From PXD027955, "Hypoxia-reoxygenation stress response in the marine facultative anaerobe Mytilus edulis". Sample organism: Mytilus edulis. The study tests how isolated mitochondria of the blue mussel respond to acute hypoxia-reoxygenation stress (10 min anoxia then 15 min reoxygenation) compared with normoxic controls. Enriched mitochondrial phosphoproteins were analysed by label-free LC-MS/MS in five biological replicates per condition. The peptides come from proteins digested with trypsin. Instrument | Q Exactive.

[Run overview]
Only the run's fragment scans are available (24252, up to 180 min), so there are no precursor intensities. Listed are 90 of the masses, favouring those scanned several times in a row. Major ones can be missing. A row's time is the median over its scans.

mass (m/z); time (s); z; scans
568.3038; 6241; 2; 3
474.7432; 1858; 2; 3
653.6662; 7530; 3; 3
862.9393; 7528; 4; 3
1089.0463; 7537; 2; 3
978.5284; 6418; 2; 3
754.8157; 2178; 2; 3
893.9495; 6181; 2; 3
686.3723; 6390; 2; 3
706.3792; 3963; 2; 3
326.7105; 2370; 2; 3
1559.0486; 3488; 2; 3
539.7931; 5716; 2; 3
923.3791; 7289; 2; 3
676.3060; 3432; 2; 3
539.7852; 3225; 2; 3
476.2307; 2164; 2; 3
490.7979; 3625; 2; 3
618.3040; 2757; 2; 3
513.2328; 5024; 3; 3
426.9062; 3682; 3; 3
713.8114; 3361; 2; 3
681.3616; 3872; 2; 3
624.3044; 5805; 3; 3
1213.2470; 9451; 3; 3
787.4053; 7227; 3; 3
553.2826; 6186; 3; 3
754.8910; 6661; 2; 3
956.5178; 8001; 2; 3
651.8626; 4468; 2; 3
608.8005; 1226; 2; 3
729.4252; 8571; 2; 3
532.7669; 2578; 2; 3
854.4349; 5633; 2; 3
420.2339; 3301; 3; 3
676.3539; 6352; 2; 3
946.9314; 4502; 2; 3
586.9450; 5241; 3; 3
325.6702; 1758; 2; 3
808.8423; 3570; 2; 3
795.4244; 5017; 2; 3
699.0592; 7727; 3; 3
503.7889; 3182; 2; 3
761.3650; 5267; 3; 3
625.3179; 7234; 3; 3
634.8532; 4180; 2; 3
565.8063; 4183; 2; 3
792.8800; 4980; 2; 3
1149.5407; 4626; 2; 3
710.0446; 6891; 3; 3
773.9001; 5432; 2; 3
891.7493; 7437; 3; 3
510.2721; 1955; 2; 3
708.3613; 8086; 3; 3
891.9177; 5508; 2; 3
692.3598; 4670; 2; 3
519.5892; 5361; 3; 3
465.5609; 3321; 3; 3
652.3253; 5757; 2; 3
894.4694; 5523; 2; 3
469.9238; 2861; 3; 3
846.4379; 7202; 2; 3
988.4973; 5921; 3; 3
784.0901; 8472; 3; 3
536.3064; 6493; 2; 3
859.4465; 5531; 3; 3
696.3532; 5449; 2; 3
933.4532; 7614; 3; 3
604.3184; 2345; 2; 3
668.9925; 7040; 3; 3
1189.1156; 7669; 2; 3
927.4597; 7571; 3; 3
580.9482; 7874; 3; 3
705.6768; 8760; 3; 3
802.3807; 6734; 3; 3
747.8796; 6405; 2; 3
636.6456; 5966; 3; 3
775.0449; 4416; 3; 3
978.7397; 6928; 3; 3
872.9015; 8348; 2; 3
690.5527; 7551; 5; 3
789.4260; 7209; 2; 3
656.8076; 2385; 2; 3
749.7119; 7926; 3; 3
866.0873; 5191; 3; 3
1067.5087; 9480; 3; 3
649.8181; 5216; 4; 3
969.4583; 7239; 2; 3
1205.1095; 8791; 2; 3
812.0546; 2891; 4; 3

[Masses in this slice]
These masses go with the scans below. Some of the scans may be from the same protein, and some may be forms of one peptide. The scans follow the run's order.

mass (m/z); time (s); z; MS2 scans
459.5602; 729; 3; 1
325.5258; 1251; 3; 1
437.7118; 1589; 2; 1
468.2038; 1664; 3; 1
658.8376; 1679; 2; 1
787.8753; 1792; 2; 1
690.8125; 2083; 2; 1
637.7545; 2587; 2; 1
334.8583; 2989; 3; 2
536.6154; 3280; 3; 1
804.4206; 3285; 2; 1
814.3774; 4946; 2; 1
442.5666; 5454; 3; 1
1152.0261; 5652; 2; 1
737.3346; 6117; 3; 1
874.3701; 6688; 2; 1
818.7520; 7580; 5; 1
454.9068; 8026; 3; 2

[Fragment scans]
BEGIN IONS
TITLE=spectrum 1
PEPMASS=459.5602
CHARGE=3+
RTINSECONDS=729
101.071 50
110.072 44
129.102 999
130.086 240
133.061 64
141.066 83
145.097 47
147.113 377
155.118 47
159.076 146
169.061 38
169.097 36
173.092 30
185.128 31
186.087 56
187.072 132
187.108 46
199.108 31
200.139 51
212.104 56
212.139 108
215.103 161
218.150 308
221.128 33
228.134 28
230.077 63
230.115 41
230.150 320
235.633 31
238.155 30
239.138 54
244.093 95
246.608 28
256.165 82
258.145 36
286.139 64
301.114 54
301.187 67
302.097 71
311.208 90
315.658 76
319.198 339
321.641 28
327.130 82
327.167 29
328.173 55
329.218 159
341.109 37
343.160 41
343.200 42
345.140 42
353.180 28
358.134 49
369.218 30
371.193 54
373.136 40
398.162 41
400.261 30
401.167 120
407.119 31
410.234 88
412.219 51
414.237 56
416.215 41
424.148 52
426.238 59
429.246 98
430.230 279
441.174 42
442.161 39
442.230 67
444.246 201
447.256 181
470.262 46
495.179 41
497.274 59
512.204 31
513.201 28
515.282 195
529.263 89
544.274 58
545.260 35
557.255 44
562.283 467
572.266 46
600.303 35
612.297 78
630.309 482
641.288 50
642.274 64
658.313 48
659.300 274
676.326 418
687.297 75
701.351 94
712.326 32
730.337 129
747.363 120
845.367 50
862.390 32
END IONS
Suggested sequence: TKVDADANDQTAK [99%]
From: HSP90B (MEDL_30224, A0A8S3SEB5)
Assignments:
y1-H2O+: 129.102
b6+: 630.309
y5+: 562.283
y6+: 676.326
y1+: 147.113
y3+: 319.198
b2+: 230.150
y2+: 218.150
y4-NH3+: 430.230
y6-NH3+: 659.300
y1-NH3+: 130.086
b4+: 444.246
b5+: 515.282
y4+: 447.256
int(VD): 215.103
b3+: 329.218
int(DA-CO): 159.076
int(DA): 187.072
y7-NH3+: 730.337
y7+: 747.363
int(VDAD): 401.167
b2-H2O+: 212.139
y4-H2O+: 429.246
int(DQ): 244.093
b7+: 701.351
b3-H2O+: 311.208
int(DQT-H2O): 327.130
b6-H2O+: 612.297
b6++: 315.658
int(DAD): 302.097
y3-H2O+: 301.187
int(VDA): 286.139
int(ND): 230.077
b4-H2O+: 426.238
b5-H2O+: 497.274
y5-H2O+: 544.274
int(AN): 186.087
int(QT-H2O): 212.104
int(KVDA): 414.237
int(DAN): 301.114
y2-H2O+: 200.139
immonium Q: 101.071
y8-NH3+: 845.367
int(NDQ): 358.134
y6-H2O+: 658.313
int(TA-CO): 145.097
int(VD-CO): 187.108
int(KVD): 343.200
int(DQT): 345.140
int(QT): 230.115
int(DADA): 373.136
b5++: 258.145
y5-NH3+: 545.260
y8+: 862.390
int(TA): 173.092

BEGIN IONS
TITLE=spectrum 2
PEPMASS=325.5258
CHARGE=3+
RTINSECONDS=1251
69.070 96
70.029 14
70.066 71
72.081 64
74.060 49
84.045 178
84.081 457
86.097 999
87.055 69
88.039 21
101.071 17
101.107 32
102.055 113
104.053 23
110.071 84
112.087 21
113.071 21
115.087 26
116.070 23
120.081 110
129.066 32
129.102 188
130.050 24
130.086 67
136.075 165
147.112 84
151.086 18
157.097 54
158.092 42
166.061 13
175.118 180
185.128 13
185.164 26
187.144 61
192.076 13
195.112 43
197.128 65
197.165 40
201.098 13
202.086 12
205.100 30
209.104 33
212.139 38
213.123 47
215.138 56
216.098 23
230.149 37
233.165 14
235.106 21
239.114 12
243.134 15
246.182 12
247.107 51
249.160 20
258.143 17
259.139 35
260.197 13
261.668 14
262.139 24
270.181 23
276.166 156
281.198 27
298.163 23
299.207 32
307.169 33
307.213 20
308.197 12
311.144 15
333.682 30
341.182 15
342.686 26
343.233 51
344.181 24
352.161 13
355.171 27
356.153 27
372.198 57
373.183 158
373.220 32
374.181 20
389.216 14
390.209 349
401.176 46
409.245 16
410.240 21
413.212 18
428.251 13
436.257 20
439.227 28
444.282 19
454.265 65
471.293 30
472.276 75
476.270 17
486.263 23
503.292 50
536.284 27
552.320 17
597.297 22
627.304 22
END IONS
Suggested sequence: KTLEINTR [99%]
From: HSP90B (MEDL_30224, A0A8S3SEB5)
Assignments:
immonium L/I: 86.097
immonium K-NH3: 84.081
y3+: 390.209
y1+: 175.118
immonium E-H2O: 84.045
y3-NH3+: 373.183
y2+: 276.166
immonium E: 102.055
b4+: 472.276
immonium N: 87.055
int(TL-H2O): 197.128
b4-H2O+: 454.265
int(TL-CO): 187.144
y3-H2O+: 372.198
int(TL): 215.138
b3+: 343.233
y4+: 503.292
immonium T: 74.060
b2-NH3+: 213.123
y1-NH3+: 158.092
b2-H2O+: 212.139
b2+: 230.149
y2-NH3+: 259.139
a1+: 101.107
int(TLE): 344.181
int(NT): 216.098
y4-NH3+: 486.263
immonium R-NH3: 112.087
a4+: 444.282
int(LE): 243.134

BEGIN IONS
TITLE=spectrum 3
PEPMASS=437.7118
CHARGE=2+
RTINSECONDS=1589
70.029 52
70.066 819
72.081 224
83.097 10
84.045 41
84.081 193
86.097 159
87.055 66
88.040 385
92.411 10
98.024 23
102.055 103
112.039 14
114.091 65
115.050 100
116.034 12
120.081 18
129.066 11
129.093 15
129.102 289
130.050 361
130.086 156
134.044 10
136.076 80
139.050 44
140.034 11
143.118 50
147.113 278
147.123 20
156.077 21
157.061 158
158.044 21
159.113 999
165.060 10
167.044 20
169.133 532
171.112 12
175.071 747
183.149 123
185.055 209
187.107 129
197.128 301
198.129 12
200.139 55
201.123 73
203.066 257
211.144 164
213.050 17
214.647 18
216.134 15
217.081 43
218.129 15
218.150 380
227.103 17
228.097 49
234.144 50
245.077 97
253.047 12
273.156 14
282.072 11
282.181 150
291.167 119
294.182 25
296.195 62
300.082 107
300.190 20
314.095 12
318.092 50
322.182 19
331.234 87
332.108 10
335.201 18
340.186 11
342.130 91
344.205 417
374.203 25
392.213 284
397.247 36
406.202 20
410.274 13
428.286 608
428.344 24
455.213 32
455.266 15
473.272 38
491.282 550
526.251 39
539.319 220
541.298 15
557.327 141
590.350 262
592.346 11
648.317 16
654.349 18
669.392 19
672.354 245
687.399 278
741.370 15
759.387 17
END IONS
Suggested sequence: DSDEPLAK [99%]
From: HSP90B (MEDL_30224, A0A8S3SEB5)
Assignments:
immonium P: 70.066
a2+: 175.071
y4+: 428.286
a1+: 88.040
y2+: 218.150
y1-H2O+: 129.102
y1+: 147.113
b2+: 203.066
y6+: 672.354
y5-H2O+: 539.319
b2-H2O+: 185.055
immonium K-NH3: 84.081
int(PL): 211.144
immonium L/I: 86.097
y1-NH3+: 130.086
int(PLA): 282.181
y5+: 557.327
int(PL-CO): 183.149
b3-H2O+: 300.082
immonium E: 102.055
int(DE): 245.077
int(DEP): 342.130
y3+: 331.234
y2-NH3+: 201.123
y2-H2O+: 200.139
b3+: 318.092
int(DE-CO): 217.081
immonium E-H2O: 84.045
int(DEPL): 455.213
y4++: 214.647
y6-H2O+: 654.349
int(EP): 227.103
y7+: 759.387
y7-H2O+: 741.370
y4-H2O+: 410.274
int(SDE-H2O): 314.095
int(EPL): 340.186
int(SDE): 332.108

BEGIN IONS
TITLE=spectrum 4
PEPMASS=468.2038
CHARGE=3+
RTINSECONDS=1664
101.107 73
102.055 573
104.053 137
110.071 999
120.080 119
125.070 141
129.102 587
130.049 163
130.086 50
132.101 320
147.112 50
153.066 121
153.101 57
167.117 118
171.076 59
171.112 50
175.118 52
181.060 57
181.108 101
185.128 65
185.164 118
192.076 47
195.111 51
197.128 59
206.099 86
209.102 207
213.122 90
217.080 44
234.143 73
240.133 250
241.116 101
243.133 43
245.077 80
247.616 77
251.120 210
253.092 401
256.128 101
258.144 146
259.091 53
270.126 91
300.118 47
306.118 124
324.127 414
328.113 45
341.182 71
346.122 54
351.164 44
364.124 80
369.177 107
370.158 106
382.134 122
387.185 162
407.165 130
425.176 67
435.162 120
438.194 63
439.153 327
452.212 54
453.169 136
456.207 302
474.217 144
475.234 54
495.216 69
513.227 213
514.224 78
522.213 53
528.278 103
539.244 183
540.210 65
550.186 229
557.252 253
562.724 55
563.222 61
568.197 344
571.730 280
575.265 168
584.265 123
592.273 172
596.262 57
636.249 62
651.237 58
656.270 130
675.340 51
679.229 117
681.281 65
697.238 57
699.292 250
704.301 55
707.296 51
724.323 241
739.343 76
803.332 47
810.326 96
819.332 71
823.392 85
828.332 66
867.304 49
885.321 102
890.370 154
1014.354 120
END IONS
Suggested sequence: KEESTEDAHDEL [99%]
From: HSP90B (MEDL_30224, A0A8S3SEB5)
Assignments:
immonium H: 110.071
immonium E: 102.055
int(DAH): 324.127
int(DAHD): 439.153
y1+: 132.101
b4-H2O+: 456.207
b10++: 571.730
b5-H2O+: 557.252
b2-H2O+: 240.133
y6+: 699.292
y4+: 513.227
b5+: 575.265
b3+: 387.185
b8+: 890.370
b2+: 258.144
b4+: 474.217
int(EDAH): 453.169
y5+: 584.265
int(HDE): 382.134
b3-H2O+: 369.177
b3-NH3+: 370.158
b2-NH3+: 241.116
y7-H2O+: 810.326
int(HDE-H2O): 364.124
a1+: 101.107
b7+: 819.332
y4-H2O+: 495.216
y7+: 828.332
y6-H2O+: 681.281
b11++: 636.249
b10-NH3++: 563.222
b6+: 704.301
b10-H2O++: 562.724
int(EES): 346.122
int(EES-H2O): 328.113
y2-H2O+: 243.133

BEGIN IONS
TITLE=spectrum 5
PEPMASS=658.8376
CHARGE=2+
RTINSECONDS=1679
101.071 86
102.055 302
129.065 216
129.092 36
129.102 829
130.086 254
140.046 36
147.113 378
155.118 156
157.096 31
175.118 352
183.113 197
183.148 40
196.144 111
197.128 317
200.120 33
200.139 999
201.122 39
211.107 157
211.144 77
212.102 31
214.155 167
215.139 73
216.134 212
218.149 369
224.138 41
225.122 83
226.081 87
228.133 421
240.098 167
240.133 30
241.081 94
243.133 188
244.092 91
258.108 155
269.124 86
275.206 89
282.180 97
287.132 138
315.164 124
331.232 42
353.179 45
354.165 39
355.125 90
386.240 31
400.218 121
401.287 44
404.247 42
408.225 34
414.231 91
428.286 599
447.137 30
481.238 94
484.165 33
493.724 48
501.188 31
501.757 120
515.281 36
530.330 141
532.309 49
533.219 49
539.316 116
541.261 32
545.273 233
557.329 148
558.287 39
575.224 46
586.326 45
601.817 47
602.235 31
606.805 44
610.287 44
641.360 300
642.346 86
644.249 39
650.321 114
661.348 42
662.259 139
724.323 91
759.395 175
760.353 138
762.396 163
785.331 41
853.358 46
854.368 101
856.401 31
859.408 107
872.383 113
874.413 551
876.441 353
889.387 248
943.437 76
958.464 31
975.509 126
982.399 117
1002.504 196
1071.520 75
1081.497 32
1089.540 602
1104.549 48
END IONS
Compared with scan 3, this peptide measures about 442.25 Da heavier. Recurring here: that scan's y1+, y2+, y3+, y4+ and y5+. Moved by the same mass: scan 3's b3+ to 760.353 (b7+ here).
Suggested sequence: NLSKDSDEPLAK [99%]
From: HSP90B (MEDL_30224, A0A8S3SEB5)
Assignments:
a2+: 200.139
y1-H2O+: 129.102
y10+: 1089.540
y4+: 428.286
y8+: 874.413
b2+: 228.133
y1+: 147.113
y2+: 218.149
immonium E: 102.055
y1-NH3+: 130.086
b8+: 889.387
y10++: 545.273
int(SK): 216.134
y9+: 1002.504
b2-NH3+: 211.107
y5+: 557.329
b7+: 760.353
b3+: 315.164
y9++: 501.757
y5-H2O+: 539.316
precursor-NH3++: 650.321
int(PLA): 282.180
int(PL): 211.144
y10-H2O+: 1071.520
b9++: 493.724
y11++: 601.817
y3+: 331.232
int(PL-CO): 183.148
b5+: 558.287
y2-NH3+: 201.122
b5-NH3+: 541.261
y8-H2O+: 856.401
int(DSDE): 447.137

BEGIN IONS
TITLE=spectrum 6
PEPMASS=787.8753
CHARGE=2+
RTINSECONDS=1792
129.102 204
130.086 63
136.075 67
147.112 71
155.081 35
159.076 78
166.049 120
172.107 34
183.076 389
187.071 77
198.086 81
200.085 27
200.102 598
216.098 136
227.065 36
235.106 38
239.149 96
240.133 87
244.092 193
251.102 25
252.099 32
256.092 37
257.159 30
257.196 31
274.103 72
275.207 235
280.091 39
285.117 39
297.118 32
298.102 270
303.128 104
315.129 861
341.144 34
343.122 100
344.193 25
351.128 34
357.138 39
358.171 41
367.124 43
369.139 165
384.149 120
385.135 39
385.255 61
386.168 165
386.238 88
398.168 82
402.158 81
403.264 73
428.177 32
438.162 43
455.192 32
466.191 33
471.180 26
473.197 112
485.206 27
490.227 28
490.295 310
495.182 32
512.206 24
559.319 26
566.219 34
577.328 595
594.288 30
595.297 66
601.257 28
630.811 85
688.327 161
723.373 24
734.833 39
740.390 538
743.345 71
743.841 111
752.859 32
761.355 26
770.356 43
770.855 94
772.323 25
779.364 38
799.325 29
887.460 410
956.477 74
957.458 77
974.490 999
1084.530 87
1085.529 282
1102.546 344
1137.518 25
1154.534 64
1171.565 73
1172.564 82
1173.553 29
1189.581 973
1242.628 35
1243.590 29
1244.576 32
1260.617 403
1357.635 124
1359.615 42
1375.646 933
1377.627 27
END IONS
Suggested sequence: AQDASQSFYSSQKK [99%]
From: HSP90B (MEDL_30224, A0A8S3SEB5)
Assignments:
y8+: 974.490
y10+: 1189.581
y12+: 1375.646
b3+: 315.129
b2+: 200.102
y5+: 577.328
y6+: 740.390
y7+: 887.460
y11+: 1260.617
b2-NH3+: 183.076
y9+: 1102.546
y4+: 490.295
y9-NH3+: 1085.529
b3-NH3+: 298.102
y2+: 275.207
y1-H2O+: 129.102
int(QD): 244.092
b4-NH3+: 369.139
b4+: 386.168
y12++: 688.327
int(SQ): 216.098
y12-H2O+: 1357.635
b5+: 473.197
y13-NH3++: 743.841
int(SQS): 303.128
y3-NH3+: 386.238
y9-H2O+: 1084.530
y11++: 630.811
y10-NH3+: 1172.564
int(SFY): 398.168
int(QDAS): 402.158
int(SQ-H2O): 198.086
int(AS): 159.076
y8-NH3+: 957.458
int(DA): 187.071
y8-H2O+: 956.477
y3+: 403.264
y10-H2O+: 1171.565
int(DAS): 274.103
y1+: 147.112
y13-H2O++: 743.345
immonium Y: 136.075
y10++: 595.297
y1-NH3+: 130.086
y3-H2O+: 385.255
a4+: 358.171
int(SQS-H2O): 285.117
precursor-NH3++: 779.364
int(SF): 235.106
int(DAS-H2O): 256.092
a2+: 172.107
int(YSSQ): 466.191
b3-H2O+: 297.118
y2-H2O+: 257.196
int(QK): 257.159
y11-NH3+: 1243.590
b6+: 601.257
y5-H2O+: 559.319
int(SQK): 344.193
int(YS): 251.102

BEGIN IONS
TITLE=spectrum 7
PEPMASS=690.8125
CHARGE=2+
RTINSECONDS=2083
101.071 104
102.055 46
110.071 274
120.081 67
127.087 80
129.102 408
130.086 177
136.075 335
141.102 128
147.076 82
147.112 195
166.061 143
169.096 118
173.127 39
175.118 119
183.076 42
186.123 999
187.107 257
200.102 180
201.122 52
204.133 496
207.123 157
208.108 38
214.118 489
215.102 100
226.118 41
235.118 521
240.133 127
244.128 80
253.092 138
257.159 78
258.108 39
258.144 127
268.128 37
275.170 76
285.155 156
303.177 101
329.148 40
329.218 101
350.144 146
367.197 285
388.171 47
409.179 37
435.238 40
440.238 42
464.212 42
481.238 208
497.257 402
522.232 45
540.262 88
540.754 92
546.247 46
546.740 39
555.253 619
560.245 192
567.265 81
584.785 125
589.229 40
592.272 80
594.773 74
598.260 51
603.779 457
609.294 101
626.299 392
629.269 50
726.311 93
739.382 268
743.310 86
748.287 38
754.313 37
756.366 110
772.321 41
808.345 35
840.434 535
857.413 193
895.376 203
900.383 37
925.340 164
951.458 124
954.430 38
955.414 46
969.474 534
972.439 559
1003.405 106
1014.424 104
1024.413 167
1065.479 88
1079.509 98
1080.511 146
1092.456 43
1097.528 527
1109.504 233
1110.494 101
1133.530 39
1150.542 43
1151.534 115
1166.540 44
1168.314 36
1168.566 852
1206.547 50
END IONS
Suggested sequence: SSPHDTFQNYGK [99%]
From: HSP90B (MEDL_30224, A0A8S3SEB5)
Assignments:
y2-H2O+: 186.123
y9++: 555.253
y8+: 972.439
y2+: 204.133
y10++: 603.779
y1-H2O+: 129.102
immonium Y: 136.075
y3+: 367.197
immonium H: 110.071
y2-NH3+: 187.107
y9+: 1109.504
y4+: 481.238
y1+: 147.112
y7+: 857.413
y1-NH3+: 130.086
int(PHD): 350.144
y6+: 756.366
b9+: 1014.424
immonium Q: 101.071
y5+: 609.294
a2+: 147.076
a3+: 244.128
y5-NH3+: 592.272
y10-H2O++: 594.773
immonium F: 120.081
int(PHDTF): 598.260
y10+: 1206.547
y8-NH3+: 955.414
y9-H2O++: 546.247
y4-NH3+: 464.212
b7+: 772.321
y9-NH3++: 546.740
y8-H2O+: 954.430
b7-H2O+: 754.313
b4+: 409.179
b8+: 900.383
Likely interfering peptide: NVAQETLEGHQR, charge 2, m/z 691.34; its peaks: y1+ 175.118, b2+ 214.118, b3+ 285.155, y2+ 303.177, y3+ 440.238, y4+ 497.257, y5+ 626.299, y6+ 739.382, y7+ 840.434, y8+ 969.474, b10+ 1079.509, y9+ 1097.528, y10+ 1168.566

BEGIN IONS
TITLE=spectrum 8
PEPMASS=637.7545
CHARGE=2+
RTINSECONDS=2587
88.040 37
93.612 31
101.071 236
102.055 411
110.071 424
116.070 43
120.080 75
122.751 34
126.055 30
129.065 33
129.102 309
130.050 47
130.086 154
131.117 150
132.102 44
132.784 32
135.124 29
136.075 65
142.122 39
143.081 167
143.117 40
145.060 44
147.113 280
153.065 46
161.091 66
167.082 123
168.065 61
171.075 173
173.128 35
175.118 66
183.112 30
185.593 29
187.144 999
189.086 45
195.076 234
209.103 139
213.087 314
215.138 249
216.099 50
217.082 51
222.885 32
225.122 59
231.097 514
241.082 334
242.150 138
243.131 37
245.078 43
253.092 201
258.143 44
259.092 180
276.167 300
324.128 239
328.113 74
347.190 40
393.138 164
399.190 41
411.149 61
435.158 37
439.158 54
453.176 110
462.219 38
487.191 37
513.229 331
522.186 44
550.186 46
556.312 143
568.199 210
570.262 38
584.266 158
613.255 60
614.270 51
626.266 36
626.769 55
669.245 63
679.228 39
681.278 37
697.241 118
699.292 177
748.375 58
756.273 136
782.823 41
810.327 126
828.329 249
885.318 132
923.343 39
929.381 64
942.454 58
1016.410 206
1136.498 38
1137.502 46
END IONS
Relative to scan 4, the neutral mass is about 128.10 Da lighter. The peaks in common include that scan's y1+, y4+, y5+, y6+ and y7+. Moved by the same mass: scan 4's b3+ to 259.092 (b2+ here).
Suggested sequence: EESTEDAHDEL [99%]
From: HSP90B (MEDL_30224, A0A8S3SEB5)
Assignments:
a2+: 231.097
immonium H: 110.071
a1+: 102.055
b2-H2O+: 241.082
y4+: 513.229
y7+: 828.329
int(DAH): 324.128
y9+: 1016.410
b2+: 259.092
y6+: 699.292
y5+: 584.266
y7-H2O+: 810.327
b3-H2O+: 328.113
y8+: 929.381
int(DAHD): 439.158
y1+: 132.102
y6-H2O+: 681.278
immonium D: 88.040
y2-H2O+: 243.131

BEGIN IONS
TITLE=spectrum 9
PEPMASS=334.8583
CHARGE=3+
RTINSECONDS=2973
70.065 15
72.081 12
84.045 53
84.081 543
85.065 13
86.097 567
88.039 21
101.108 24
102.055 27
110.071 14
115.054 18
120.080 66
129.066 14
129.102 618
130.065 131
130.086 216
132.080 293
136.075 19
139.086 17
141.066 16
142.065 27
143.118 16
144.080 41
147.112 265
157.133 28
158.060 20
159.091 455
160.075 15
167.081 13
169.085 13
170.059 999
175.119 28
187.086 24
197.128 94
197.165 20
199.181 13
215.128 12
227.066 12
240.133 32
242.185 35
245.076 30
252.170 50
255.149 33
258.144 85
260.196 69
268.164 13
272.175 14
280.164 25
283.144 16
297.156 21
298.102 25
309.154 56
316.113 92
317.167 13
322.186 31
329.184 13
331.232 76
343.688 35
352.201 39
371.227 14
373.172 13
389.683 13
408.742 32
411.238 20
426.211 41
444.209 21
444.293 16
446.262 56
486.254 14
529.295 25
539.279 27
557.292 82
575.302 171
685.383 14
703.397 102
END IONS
Suggested sequence: WLKEDALK [99%]
From: HSP90B (MEDL_30224, A0A8S3SEB5)
Assignments:
y1-H2O+: 129.102
immonium L/I: 86.097
immonium K-NH3: 84.081
immonium W: 159.091
y1+: 147.112
y1-NH3+: 130.086
y5+: 575.302
y6+: 703.397
int(EDA): 316.113
y5-H2O+: 557.292
y3+: 331.232
y2+: 260.196
y4+: 446.262
immonium E-H2O: 84.045
y6++: 352.201
y6-NH3++: 343.688
y2-H2O+: 242.185
y7++: 408.742
immonium E: 102.055
int(EDA-H2O): 298.102
immonium K: 101.108
immonium D: 88.039
int(KEDA): 444.209
b3-NH3+: 411.238
a2+: 272.175
int(LKE): 371.227
int(LKED): 486.254
y6-H2O+: 685.383
precursor-NH3+++: 329.184
int(KED): 373.172

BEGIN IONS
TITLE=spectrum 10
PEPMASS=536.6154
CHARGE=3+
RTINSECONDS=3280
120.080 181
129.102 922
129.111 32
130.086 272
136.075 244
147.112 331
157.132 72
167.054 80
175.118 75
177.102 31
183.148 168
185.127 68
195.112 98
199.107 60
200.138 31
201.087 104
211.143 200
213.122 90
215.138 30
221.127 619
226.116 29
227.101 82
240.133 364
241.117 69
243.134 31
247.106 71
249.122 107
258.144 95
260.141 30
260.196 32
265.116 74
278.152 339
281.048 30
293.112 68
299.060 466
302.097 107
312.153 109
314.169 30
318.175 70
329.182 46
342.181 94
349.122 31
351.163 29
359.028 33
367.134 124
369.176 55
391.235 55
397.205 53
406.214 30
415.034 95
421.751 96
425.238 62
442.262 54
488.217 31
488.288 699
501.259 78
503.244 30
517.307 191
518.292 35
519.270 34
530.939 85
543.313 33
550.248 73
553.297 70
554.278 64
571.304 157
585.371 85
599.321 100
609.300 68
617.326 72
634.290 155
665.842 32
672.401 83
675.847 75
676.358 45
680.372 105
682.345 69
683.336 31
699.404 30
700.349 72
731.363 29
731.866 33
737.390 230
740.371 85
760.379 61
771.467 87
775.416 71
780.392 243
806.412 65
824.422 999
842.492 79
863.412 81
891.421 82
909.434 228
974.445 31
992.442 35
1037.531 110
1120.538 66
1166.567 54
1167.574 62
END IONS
Suggested sequence: KEALEKEYEPLMK [99%]
From: HSP90B (MEDL_30224, A0A8S3SEB5)
Assignments:
y1-H2O+: 129.102
y4+: 488.288
b2-H2O+: 240.133
y2+: 278.152
y1+: 147.112
y1-NH3+: 130.086
immonium Y: 136.075
y6+: 780.392
y7+: 909.434
b5+: 571.304
y8+: 1037.531
b3-NH3+: 312.153
y5-H2O+: 599.321
b2+: 258.144
int(PLM): 342.181
b4-NH3++: 213.122
precursor-NH3+++: 530.939
y12++: 740.371
y7-H2O+: 891.421
y11++: 675.847
int(EKEY): 550.248
y5+: 617.326
b5-H2O+: 553.297
b2-NH3+: 241.117
b10++: 609.300
b9+: 1120.538
b5-NH3+: 554.278
b4-NH3+: 425.238
y9+ isotope: 1167.574
y3+: 391.235
b4+: 442.262
y9+: 1166.567
b3+: 329.182
y8++: 519.270
y12-NH3++: 731.866
a5+: 543.313
b11++: 665.842
int(EAL): 314.169
b6+: 699.404
int(YEPL): 503.244
b7-NH3++: 406.214
y2-H2O+: 260.141
b12++: 731.363

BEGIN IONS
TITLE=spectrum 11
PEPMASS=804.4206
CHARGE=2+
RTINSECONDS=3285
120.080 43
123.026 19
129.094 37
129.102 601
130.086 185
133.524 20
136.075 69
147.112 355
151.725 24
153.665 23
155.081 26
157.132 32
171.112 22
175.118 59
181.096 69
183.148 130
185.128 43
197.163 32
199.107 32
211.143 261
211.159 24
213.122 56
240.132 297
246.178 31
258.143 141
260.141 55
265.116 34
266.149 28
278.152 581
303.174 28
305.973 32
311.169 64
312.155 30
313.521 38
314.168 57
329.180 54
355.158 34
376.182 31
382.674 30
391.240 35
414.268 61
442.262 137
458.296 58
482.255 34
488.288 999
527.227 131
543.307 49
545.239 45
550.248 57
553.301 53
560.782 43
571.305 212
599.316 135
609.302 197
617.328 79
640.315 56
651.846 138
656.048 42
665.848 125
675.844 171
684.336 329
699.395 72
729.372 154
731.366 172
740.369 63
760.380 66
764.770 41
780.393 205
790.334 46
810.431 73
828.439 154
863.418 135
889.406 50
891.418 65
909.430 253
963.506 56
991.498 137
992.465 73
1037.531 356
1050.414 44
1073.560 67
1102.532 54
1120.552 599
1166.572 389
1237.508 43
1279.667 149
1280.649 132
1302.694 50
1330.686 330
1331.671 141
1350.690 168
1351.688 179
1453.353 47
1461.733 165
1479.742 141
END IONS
Same neutral mass as scan 10, at another charge and at about the same time. Recurring here: that scan's y4+, y5+, y6+, y7+, y8+, y9+, y11++ and y12++.
Suggested sequence: KEALEKEYEPLMK [99%]
From: HSP90B (MEDL_30224, A0A8S3SEB5)
Assignments:
y4+: 488.288
y1-H2O+: 129.102
b9+: 1120.552
y2+: 278.152
y9+: 1166.572
y8+: 1037.531
y1+: 147.112
b11+: 1330.686
b2-H2O+: 240.132
int(PL): 211.143
y7+: 909.430
b5+: 571.305
y6+: 780.393
b10++: 609.302
y1-NH3+: 130.086
y11+ isotope: 1351.688
b12++: 731.366
y11++: 675.844
y11+: 1350.690
b12+: 1461.733
b7+: 828.439
y10+: 1279.667
b2+: 258.143
y12+: 1479.742
b8+: 991.498
b4+: 442.262
y5-H2O+: 599.316
int(PL-CO): 183.148
b11++: 665.848
y5+: 617.328
b7-H2O+: 810.431
b6+: 699.395
immonium Y: 136.075
y7-H2O+: 891.418
b3-H2O+: 311.169
y12++: 740.369
a4+: 414.268
int(EKEY): 550.248
int(EAL): 314.168
a8+: 963.506
y2-H2O+: 260.141
b9-H2O+: 1102.532
b3+: 329.180
b5-H2O+: 553.301
a11+: 1302.694
a5+: 543.307
int(AL): 185.128
b9++: 560.782
y3+: 391.240
int(AL-CO): 157.132
b3-NH3+: 312.155

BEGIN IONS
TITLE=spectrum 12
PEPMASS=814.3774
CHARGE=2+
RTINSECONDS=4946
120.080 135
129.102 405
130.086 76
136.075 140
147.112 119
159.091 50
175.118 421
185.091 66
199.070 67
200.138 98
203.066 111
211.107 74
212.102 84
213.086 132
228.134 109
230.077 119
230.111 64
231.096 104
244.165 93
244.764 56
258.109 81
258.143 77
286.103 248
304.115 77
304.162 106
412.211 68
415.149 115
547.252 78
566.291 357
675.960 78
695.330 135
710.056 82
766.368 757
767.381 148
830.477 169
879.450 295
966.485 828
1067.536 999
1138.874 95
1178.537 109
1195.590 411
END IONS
Suggested sequence: SDTEQTSLAEYVER [99%]
From: HSP90B (MEDL_30224, A0A8S3SEB5)
Assignments:
y9+: 1067.536
y8+: 966.485
y6+: 766.368
y1+: 175.118
y10+: 1195.590
y4+: 566.291
y7+: 879.450
b3-H2O+: 286.103
immonium Y: 136.075
y5+: 695.330
int(TE-H2O): 213.086
b4-H2O+: 415.149
b2+: 203.066
y2+: 304.162
int(TE): 231.096
int(QT-H2O): 212.102
int(EQ): 258.109
b3+: 304.115
int(QT): 230.111

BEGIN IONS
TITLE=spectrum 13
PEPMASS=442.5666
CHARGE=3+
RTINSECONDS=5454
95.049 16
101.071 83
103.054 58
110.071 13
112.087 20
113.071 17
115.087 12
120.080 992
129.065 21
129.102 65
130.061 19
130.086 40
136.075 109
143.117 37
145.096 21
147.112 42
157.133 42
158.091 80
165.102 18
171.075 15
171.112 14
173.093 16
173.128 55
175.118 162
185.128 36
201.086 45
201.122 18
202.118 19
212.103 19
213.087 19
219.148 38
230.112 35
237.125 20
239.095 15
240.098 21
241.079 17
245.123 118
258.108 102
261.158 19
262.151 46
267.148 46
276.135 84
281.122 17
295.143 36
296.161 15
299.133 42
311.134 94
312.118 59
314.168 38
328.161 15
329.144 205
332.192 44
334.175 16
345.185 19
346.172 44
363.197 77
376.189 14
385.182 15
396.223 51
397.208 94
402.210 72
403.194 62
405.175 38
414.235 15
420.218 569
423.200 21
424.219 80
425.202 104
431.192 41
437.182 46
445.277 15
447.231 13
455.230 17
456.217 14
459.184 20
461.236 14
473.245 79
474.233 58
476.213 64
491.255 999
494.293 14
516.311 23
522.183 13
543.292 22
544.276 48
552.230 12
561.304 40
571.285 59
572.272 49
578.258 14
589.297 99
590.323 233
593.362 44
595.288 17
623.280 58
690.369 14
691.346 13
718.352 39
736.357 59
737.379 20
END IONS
Suggested sequence: QEAIFFVAGTSR [99%]
From: HSP90B (MEDL_30224, A0A8S3SEB5)
Assignments:
y5+: 491.255
immonium F: 120.080
y4+: 420.218
y6+: 590.323
b3+: 329.144
y1+: 175.118
y2-NH3+: 245.123
b4-NH3+: 425.202
b2+: 258.108
b5+: 589.297
b3-H2O+: 311.134
a1+: 101.071
y1-NH3+: 158.091
b4-H2O+: 424.219
y5-H2O+: 473.245
y3+: 363.197
y4-H2O+: 402.210
y4-NH3+: 403.194
b3-NH3+: 312.118
b5-H2O+: 571.285
b6+: 736.357
y5-NH3+: 474.233
b5-NH3+: 572.272
y2+: 262.151
int(FF-CO): 267.148
int(EA): 201.086
y3-NH3+: 346.172
int(AI-CO): 157.133
a5+: 561.304
b6-H2O+: 718.352
int(EAI): 314.168
int(VA-CO): 143.117
int(FF): 295.143
int(AI): 185.128
a2+: 230.112
int(AG): 129.065
b2-H2O+: 240.098
immonium R-NH3: 112.087
y5-H2O++: 237.125
int(IF): 261.158
y3-H2O+: 345.185
b2-NH3+: 241.079
int(EA-CO): 173.093
int(EAI-H2O): 296.161
int(VA): 171.112
int(EAIF): 461.236

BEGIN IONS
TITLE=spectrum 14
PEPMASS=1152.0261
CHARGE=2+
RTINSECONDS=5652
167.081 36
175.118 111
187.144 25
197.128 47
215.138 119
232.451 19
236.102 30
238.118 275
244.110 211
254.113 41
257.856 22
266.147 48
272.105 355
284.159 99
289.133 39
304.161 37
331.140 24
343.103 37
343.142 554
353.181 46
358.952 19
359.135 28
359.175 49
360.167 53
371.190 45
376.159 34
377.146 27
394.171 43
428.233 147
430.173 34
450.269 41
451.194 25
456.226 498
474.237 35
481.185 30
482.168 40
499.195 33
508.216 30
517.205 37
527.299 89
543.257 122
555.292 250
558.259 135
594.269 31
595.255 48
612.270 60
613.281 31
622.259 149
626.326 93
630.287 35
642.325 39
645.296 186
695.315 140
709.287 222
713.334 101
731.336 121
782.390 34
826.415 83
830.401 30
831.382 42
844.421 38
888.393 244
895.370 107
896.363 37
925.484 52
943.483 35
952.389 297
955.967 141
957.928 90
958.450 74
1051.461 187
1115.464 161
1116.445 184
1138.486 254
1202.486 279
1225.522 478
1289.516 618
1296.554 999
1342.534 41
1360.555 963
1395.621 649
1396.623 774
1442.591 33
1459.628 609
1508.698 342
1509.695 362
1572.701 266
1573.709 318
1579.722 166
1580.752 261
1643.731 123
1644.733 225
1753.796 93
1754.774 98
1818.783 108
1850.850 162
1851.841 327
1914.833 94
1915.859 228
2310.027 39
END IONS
Suggested sequence: LTSSPC[Propionamide]ALVASSYGWSGNM[Oxidation]ER [75%]; alternatively another sequence or form [25%]
From: HSP90B (MEDL_30224, A0A8S3SEB5), if the peptide is right
Assignments:
y12-CH4SO+: 1296.554
y12+: 1360.555
y13-CH4SO+ isotope: 1396.623
y13-CH4SO+: 1395.621
y11+: 1289.516
y13+: 1459.628
int(PC[Propionamide]A): 343.142
int(PC[Propionamide]AL): 456.226
y11-CH4SO+: 1225.522
y14-CH4SO+ isotope: 1509.695
y14-CH4SO+: 1508.698
y17-CH4SO+ isotope: 1851.841
y14+ isotope: 1573.709
y8+: 952.389
y10+: 1202.486
y14+: 1572.701
y10-CH4SO+: 1138.486
int(PC[Propionamide]ALV): 555.292
y8-CH4SO+: 888.393
y15+ isotope: 1644.733
y6+: 709.287
y9-CH4SO+: 1051.461
y6-CH4SO+: 645.296
y17-CH4SO+: 1850.850
y9+: 1115.464
y5+: 622.259
y5-CH4SO+: 558.259
y15+: 1643.731
b7+: 731.336
b2+: 215.138
y1+: 175.118
y7+: 895.370
b3-H2O+: 284.159
y17+: 1914.833
y16-CH4SO+: 1753.796
int(PC[Propionamide]ALVA): 626.326
y17++: 957.928
b8-H2O+: 826.415
b9-H2O+: 925.484
int(C[Propionamide]AL): 359.175
b2-H2O+: 197.128
b4-H2O+: 371.190
y12-H2O+: 1342.534
b8+: 844.421
y2+: 304.161
b9+: 943.483
int(SPC[Propionamide]A): 430.173
y13-NH3+: 1442.591
int(SPC[Propionamide]): 359.135
a2+: 187.144
y3+: 451.194
int(GWS): 331.140

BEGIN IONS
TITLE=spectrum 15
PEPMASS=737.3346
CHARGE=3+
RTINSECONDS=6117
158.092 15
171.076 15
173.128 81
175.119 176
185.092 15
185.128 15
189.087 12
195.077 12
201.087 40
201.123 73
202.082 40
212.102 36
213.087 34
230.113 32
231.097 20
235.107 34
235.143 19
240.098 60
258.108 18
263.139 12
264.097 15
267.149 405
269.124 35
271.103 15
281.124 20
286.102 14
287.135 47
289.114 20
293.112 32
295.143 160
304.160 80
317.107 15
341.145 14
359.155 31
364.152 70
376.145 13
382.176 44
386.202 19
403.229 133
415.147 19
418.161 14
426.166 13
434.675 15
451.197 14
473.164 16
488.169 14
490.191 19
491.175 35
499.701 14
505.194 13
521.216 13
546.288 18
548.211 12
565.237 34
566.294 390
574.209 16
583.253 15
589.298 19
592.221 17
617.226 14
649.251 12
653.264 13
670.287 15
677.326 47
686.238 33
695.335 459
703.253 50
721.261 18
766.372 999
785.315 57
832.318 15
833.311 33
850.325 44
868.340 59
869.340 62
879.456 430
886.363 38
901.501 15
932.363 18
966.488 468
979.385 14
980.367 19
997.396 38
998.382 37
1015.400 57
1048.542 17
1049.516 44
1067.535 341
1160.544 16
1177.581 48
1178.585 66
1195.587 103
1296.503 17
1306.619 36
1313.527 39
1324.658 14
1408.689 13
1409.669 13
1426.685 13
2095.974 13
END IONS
Relative to scan 12, this peptide measures about 582.24 Da heavier. Recurring here: scan 12's y2+, y4+, y5+, y6+, y7+, y8+, y9+ and y10+. Shifted by that mass: that scan's b2+ to 785.315 (b7+ here), b3+ to 886.363 (b8+ here).
Suggested sequence: FFSSNSDTEQTSLAEYVER [99%]
From: HSP90B (MEDL_30224, A0A8S3SEB5)
Assignments:
y6+: 766.372
y8+: 966.488
y5+: 695.335
y7+: 879.456
a2+: 267.149
y4+: 566.294
y9+: 1067.535
y1+: 175.119
b2+: 295.143
y3+: 403.229
y10+: 1195.587
int(SL-CO): 173.128
y2+: 304.160
int(SL): 201.123
int(AEY): 364.152
y10-H2O+ isotope: 1178.585
b8-H2O+ isotope: 869.340
int(EQ-H2O): 240.098
b8-H2O+: 868.340
b7+: 785.315
b9+: 1015.400
y10-H2O+: 1177.581
y5-H2O+: 677.326
y2-NH3+: 287.135
b3+: 382.176
y9-H2O+: 1049.516
int(SN): 202.082
int(AE): 201.087
b12-H2O+: 1313.527
b9-H2O+: 997.396
b8+: 886.363
b9-NH3+: 998.382
int(QT-H2O): 212.102
y11-H2O+: 1306.619
int(TE-H2O): 213.087
int(FS): 235.107
b5-H2O+: 565.237
int(EY): 293.112
int(QT): 230.113
int(TEQ): 359.155
int(TE): 231.097
int(SSN): 289.114
int(YV-CO): 235.143
y3-NH3+: 386.202
y10-H2O++: 589.298
int(EQ): 258.108
int(SSN-H2O): 271.103
int(TS-H2O): 171.076
b5+: 583.253
int(NSD): 317.107
b6+: 670.287
int(LA): 185.128
y1-NH3+: 158.092
int(TEQ-H2O): 341.145
b4-H2O+: 451.197
int(SSNS): 376.145
int(YV): 263.139
int(TS): 189.087

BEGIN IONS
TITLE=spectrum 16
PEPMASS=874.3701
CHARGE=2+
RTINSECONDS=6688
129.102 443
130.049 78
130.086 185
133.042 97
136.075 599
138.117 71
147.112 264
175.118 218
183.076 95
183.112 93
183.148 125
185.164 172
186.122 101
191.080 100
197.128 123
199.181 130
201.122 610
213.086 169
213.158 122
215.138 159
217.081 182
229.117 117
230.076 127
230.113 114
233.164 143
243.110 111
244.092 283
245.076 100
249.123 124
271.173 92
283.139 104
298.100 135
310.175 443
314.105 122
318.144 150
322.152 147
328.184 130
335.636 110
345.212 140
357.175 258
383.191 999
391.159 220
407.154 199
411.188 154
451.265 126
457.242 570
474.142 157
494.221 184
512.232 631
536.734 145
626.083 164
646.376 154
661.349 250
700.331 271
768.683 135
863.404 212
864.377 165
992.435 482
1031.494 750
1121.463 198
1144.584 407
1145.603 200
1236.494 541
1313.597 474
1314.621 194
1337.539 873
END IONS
Suggested sequence: [Gln->pyro-Glu]-QADITDEEYNEFYK [99%]
From: HSP90B (MEDL_30224, A0A8S3SEB5)
Assignments:
a4+: 383.191
y10+: 1337.539
b5+: 512.232
immonium Y: 136.075
y3+: 457.242
y9+: 1236.494
y7+: 992.435
y1-H2O+: 129.102
y2+: 310.175
y5+: 700.331
y1+: 147.112
int(NEF): 391.159
y6+: 863.404
int(EYN): 407.154
y8+: 1121.463
y1-NH3+: 130.086
b5-H2O+: 494.221
b4+: 411.188
b3+: 298.100
b2+: 183.076

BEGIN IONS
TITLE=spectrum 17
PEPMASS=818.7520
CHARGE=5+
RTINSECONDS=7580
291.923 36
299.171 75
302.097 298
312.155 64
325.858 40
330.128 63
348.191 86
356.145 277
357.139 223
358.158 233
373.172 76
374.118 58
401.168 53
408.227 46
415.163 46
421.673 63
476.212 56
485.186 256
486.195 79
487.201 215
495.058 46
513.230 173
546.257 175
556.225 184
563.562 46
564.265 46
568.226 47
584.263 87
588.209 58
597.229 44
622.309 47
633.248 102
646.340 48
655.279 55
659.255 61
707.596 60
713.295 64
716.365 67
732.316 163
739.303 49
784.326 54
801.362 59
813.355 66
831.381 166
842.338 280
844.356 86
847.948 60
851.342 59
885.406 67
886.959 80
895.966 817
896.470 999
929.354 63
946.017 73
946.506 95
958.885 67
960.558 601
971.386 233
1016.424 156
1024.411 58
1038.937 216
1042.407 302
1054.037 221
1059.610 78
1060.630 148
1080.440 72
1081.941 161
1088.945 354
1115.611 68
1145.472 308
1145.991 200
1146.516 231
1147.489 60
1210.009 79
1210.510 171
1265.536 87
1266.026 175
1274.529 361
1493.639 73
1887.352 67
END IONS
Suggested sequence: IDEEPEEEAVADDVEEITDADDEKKEESTEDAHDEL at M+1 [90%]
From: HSP90B (MEDL_30224, A0A8S3SEB5)
Assignments:
y22++: 1274.529
y19++: 1088.945
y10+: 1145.472
b9+: 1042.407
int(ADD): 302.097
b7+: 842.338
int(EEP): 356.145
int(EEPE): 485.186
b3+: 358.158
b8+: 971.386
b4+: 487.201
int(PEEEA): 556.225
y22-NH3++: 1266.026
y4+: 513.230
y21++ isotope: 1210.510
y9+: 1016.424
y22-H2O++: 1265.536
b5+: 584.263
y21++: 1210.009
int(DEK): 373.172
y19-NH3++: 1080.440
b6+: 713.295
int(EEA): 330.128
int(DEE): 374.118
b9-H2O+: 1024.411
int(VADD): 401.168

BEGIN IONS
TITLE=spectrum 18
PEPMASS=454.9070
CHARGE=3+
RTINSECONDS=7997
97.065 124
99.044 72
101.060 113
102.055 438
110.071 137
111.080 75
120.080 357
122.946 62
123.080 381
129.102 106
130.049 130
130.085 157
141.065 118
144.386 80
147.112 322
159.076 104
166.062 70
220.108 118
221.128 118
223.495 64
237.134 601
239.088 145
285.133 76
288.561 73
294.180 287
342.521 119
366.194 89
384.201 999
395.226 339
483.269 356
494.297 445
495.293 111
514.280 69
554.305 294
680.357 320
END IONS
Suggested sequence: VHFVAEGEVTFK [99%]
From: HSP90B (MEDL_30224, A0A8S3SEB5)
Assignments:
b3+: 384.201
b2+: 237.134
y4+: 494.297
immonium E: 102.055
immonium F: 120.080
b4+: 483.269
y3+: 395.226
y1+: 147.112
y6+: 680.357
b5+: 554.305
y2+: 294.180
y1-NH3+: 130.085
immonium H: 110.071
y1-H2O+: 129.102
b3-H2O+: 366.194
int(HF): 285.133

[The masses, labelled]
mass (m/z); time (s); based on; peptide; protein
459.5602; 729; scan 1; TKVDADANDQTAK; HSP90B (A0A8S3SEB5)
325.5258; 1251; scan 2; KTLEINTR; HSP90B (A0A8S3SEB5)
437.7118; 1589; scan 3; DSDEPLAK; HSP90B (A0A8S3SEB5)
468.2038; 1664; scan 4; KEESTEDAHDEL; HSP90B (A0A8S3SEB5)
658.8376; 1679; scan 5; NLSKDSDEPLAK; HSP90B (A0A8S3SEB5)
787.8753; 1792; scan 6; AQDASQSFYSSQKK; HSP90B (A0A8S3SEB5)
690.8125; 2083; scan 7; SSPHDTFQNYGK; HSP90B (A0A8S3SEB5)
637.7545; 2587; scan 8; EESTEDAHDEL; HSP90B (A0A8S3SEB5)
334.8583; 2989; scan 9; WLKEDALK; HSP90B (A0A8S3SEB5)
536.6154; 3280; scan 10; KEALEKEYEPLMK; HSP90B (A0A8S3SEB5)
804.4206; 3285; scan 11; KEALEKEYEPLMK; HSP90B (A0A8S3SEB5)
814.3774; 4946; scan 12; SDTEQTSLAEYVER; HSP90B (A0A8S3SEB5)
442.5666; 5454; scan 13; QEAIFFVAGTSR; HSP90B (A0A8S3SEB5)
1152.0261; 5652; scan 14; LTSSPC[Propionamide]ALVASSYGWSGNM[Oxidation]ER (uncertain); HSP90B (A0A8S3SEB5), if the peptide is right
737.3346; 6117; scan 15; FFSSNSDTEQTSLAEYVER; HSP90B (A0A8S3SEB5)
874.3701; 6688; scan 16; [Gln->pyro-Glu]-QADITDEEYNEFYK; HSP90B (A0A8S3SEB5)
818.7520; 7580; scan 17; IDEEPEEEAVADDVEEITDADDEKKEESTEDAHDEL at M+1; HSP90B (A0A8S3SEB5)
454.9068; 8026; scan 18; VHFVAEGEVTFK; HSP90B (A0A8S3SEB5)

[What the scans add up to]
- Scans 1, 2, 3, 4, 5, 6, 7, 8, 9, 10, 11, 12, 13, 15, 16, 17 and 18: 16 peptides of HSP90B (MEDL_30224, A0A8S3SEB5). These scans cover residues 12-49, 57-68, 175-193, 198-209, 271-291, 333-353, 362-374 and 395-430 of its 430 residues. Scan 14 may belong here too.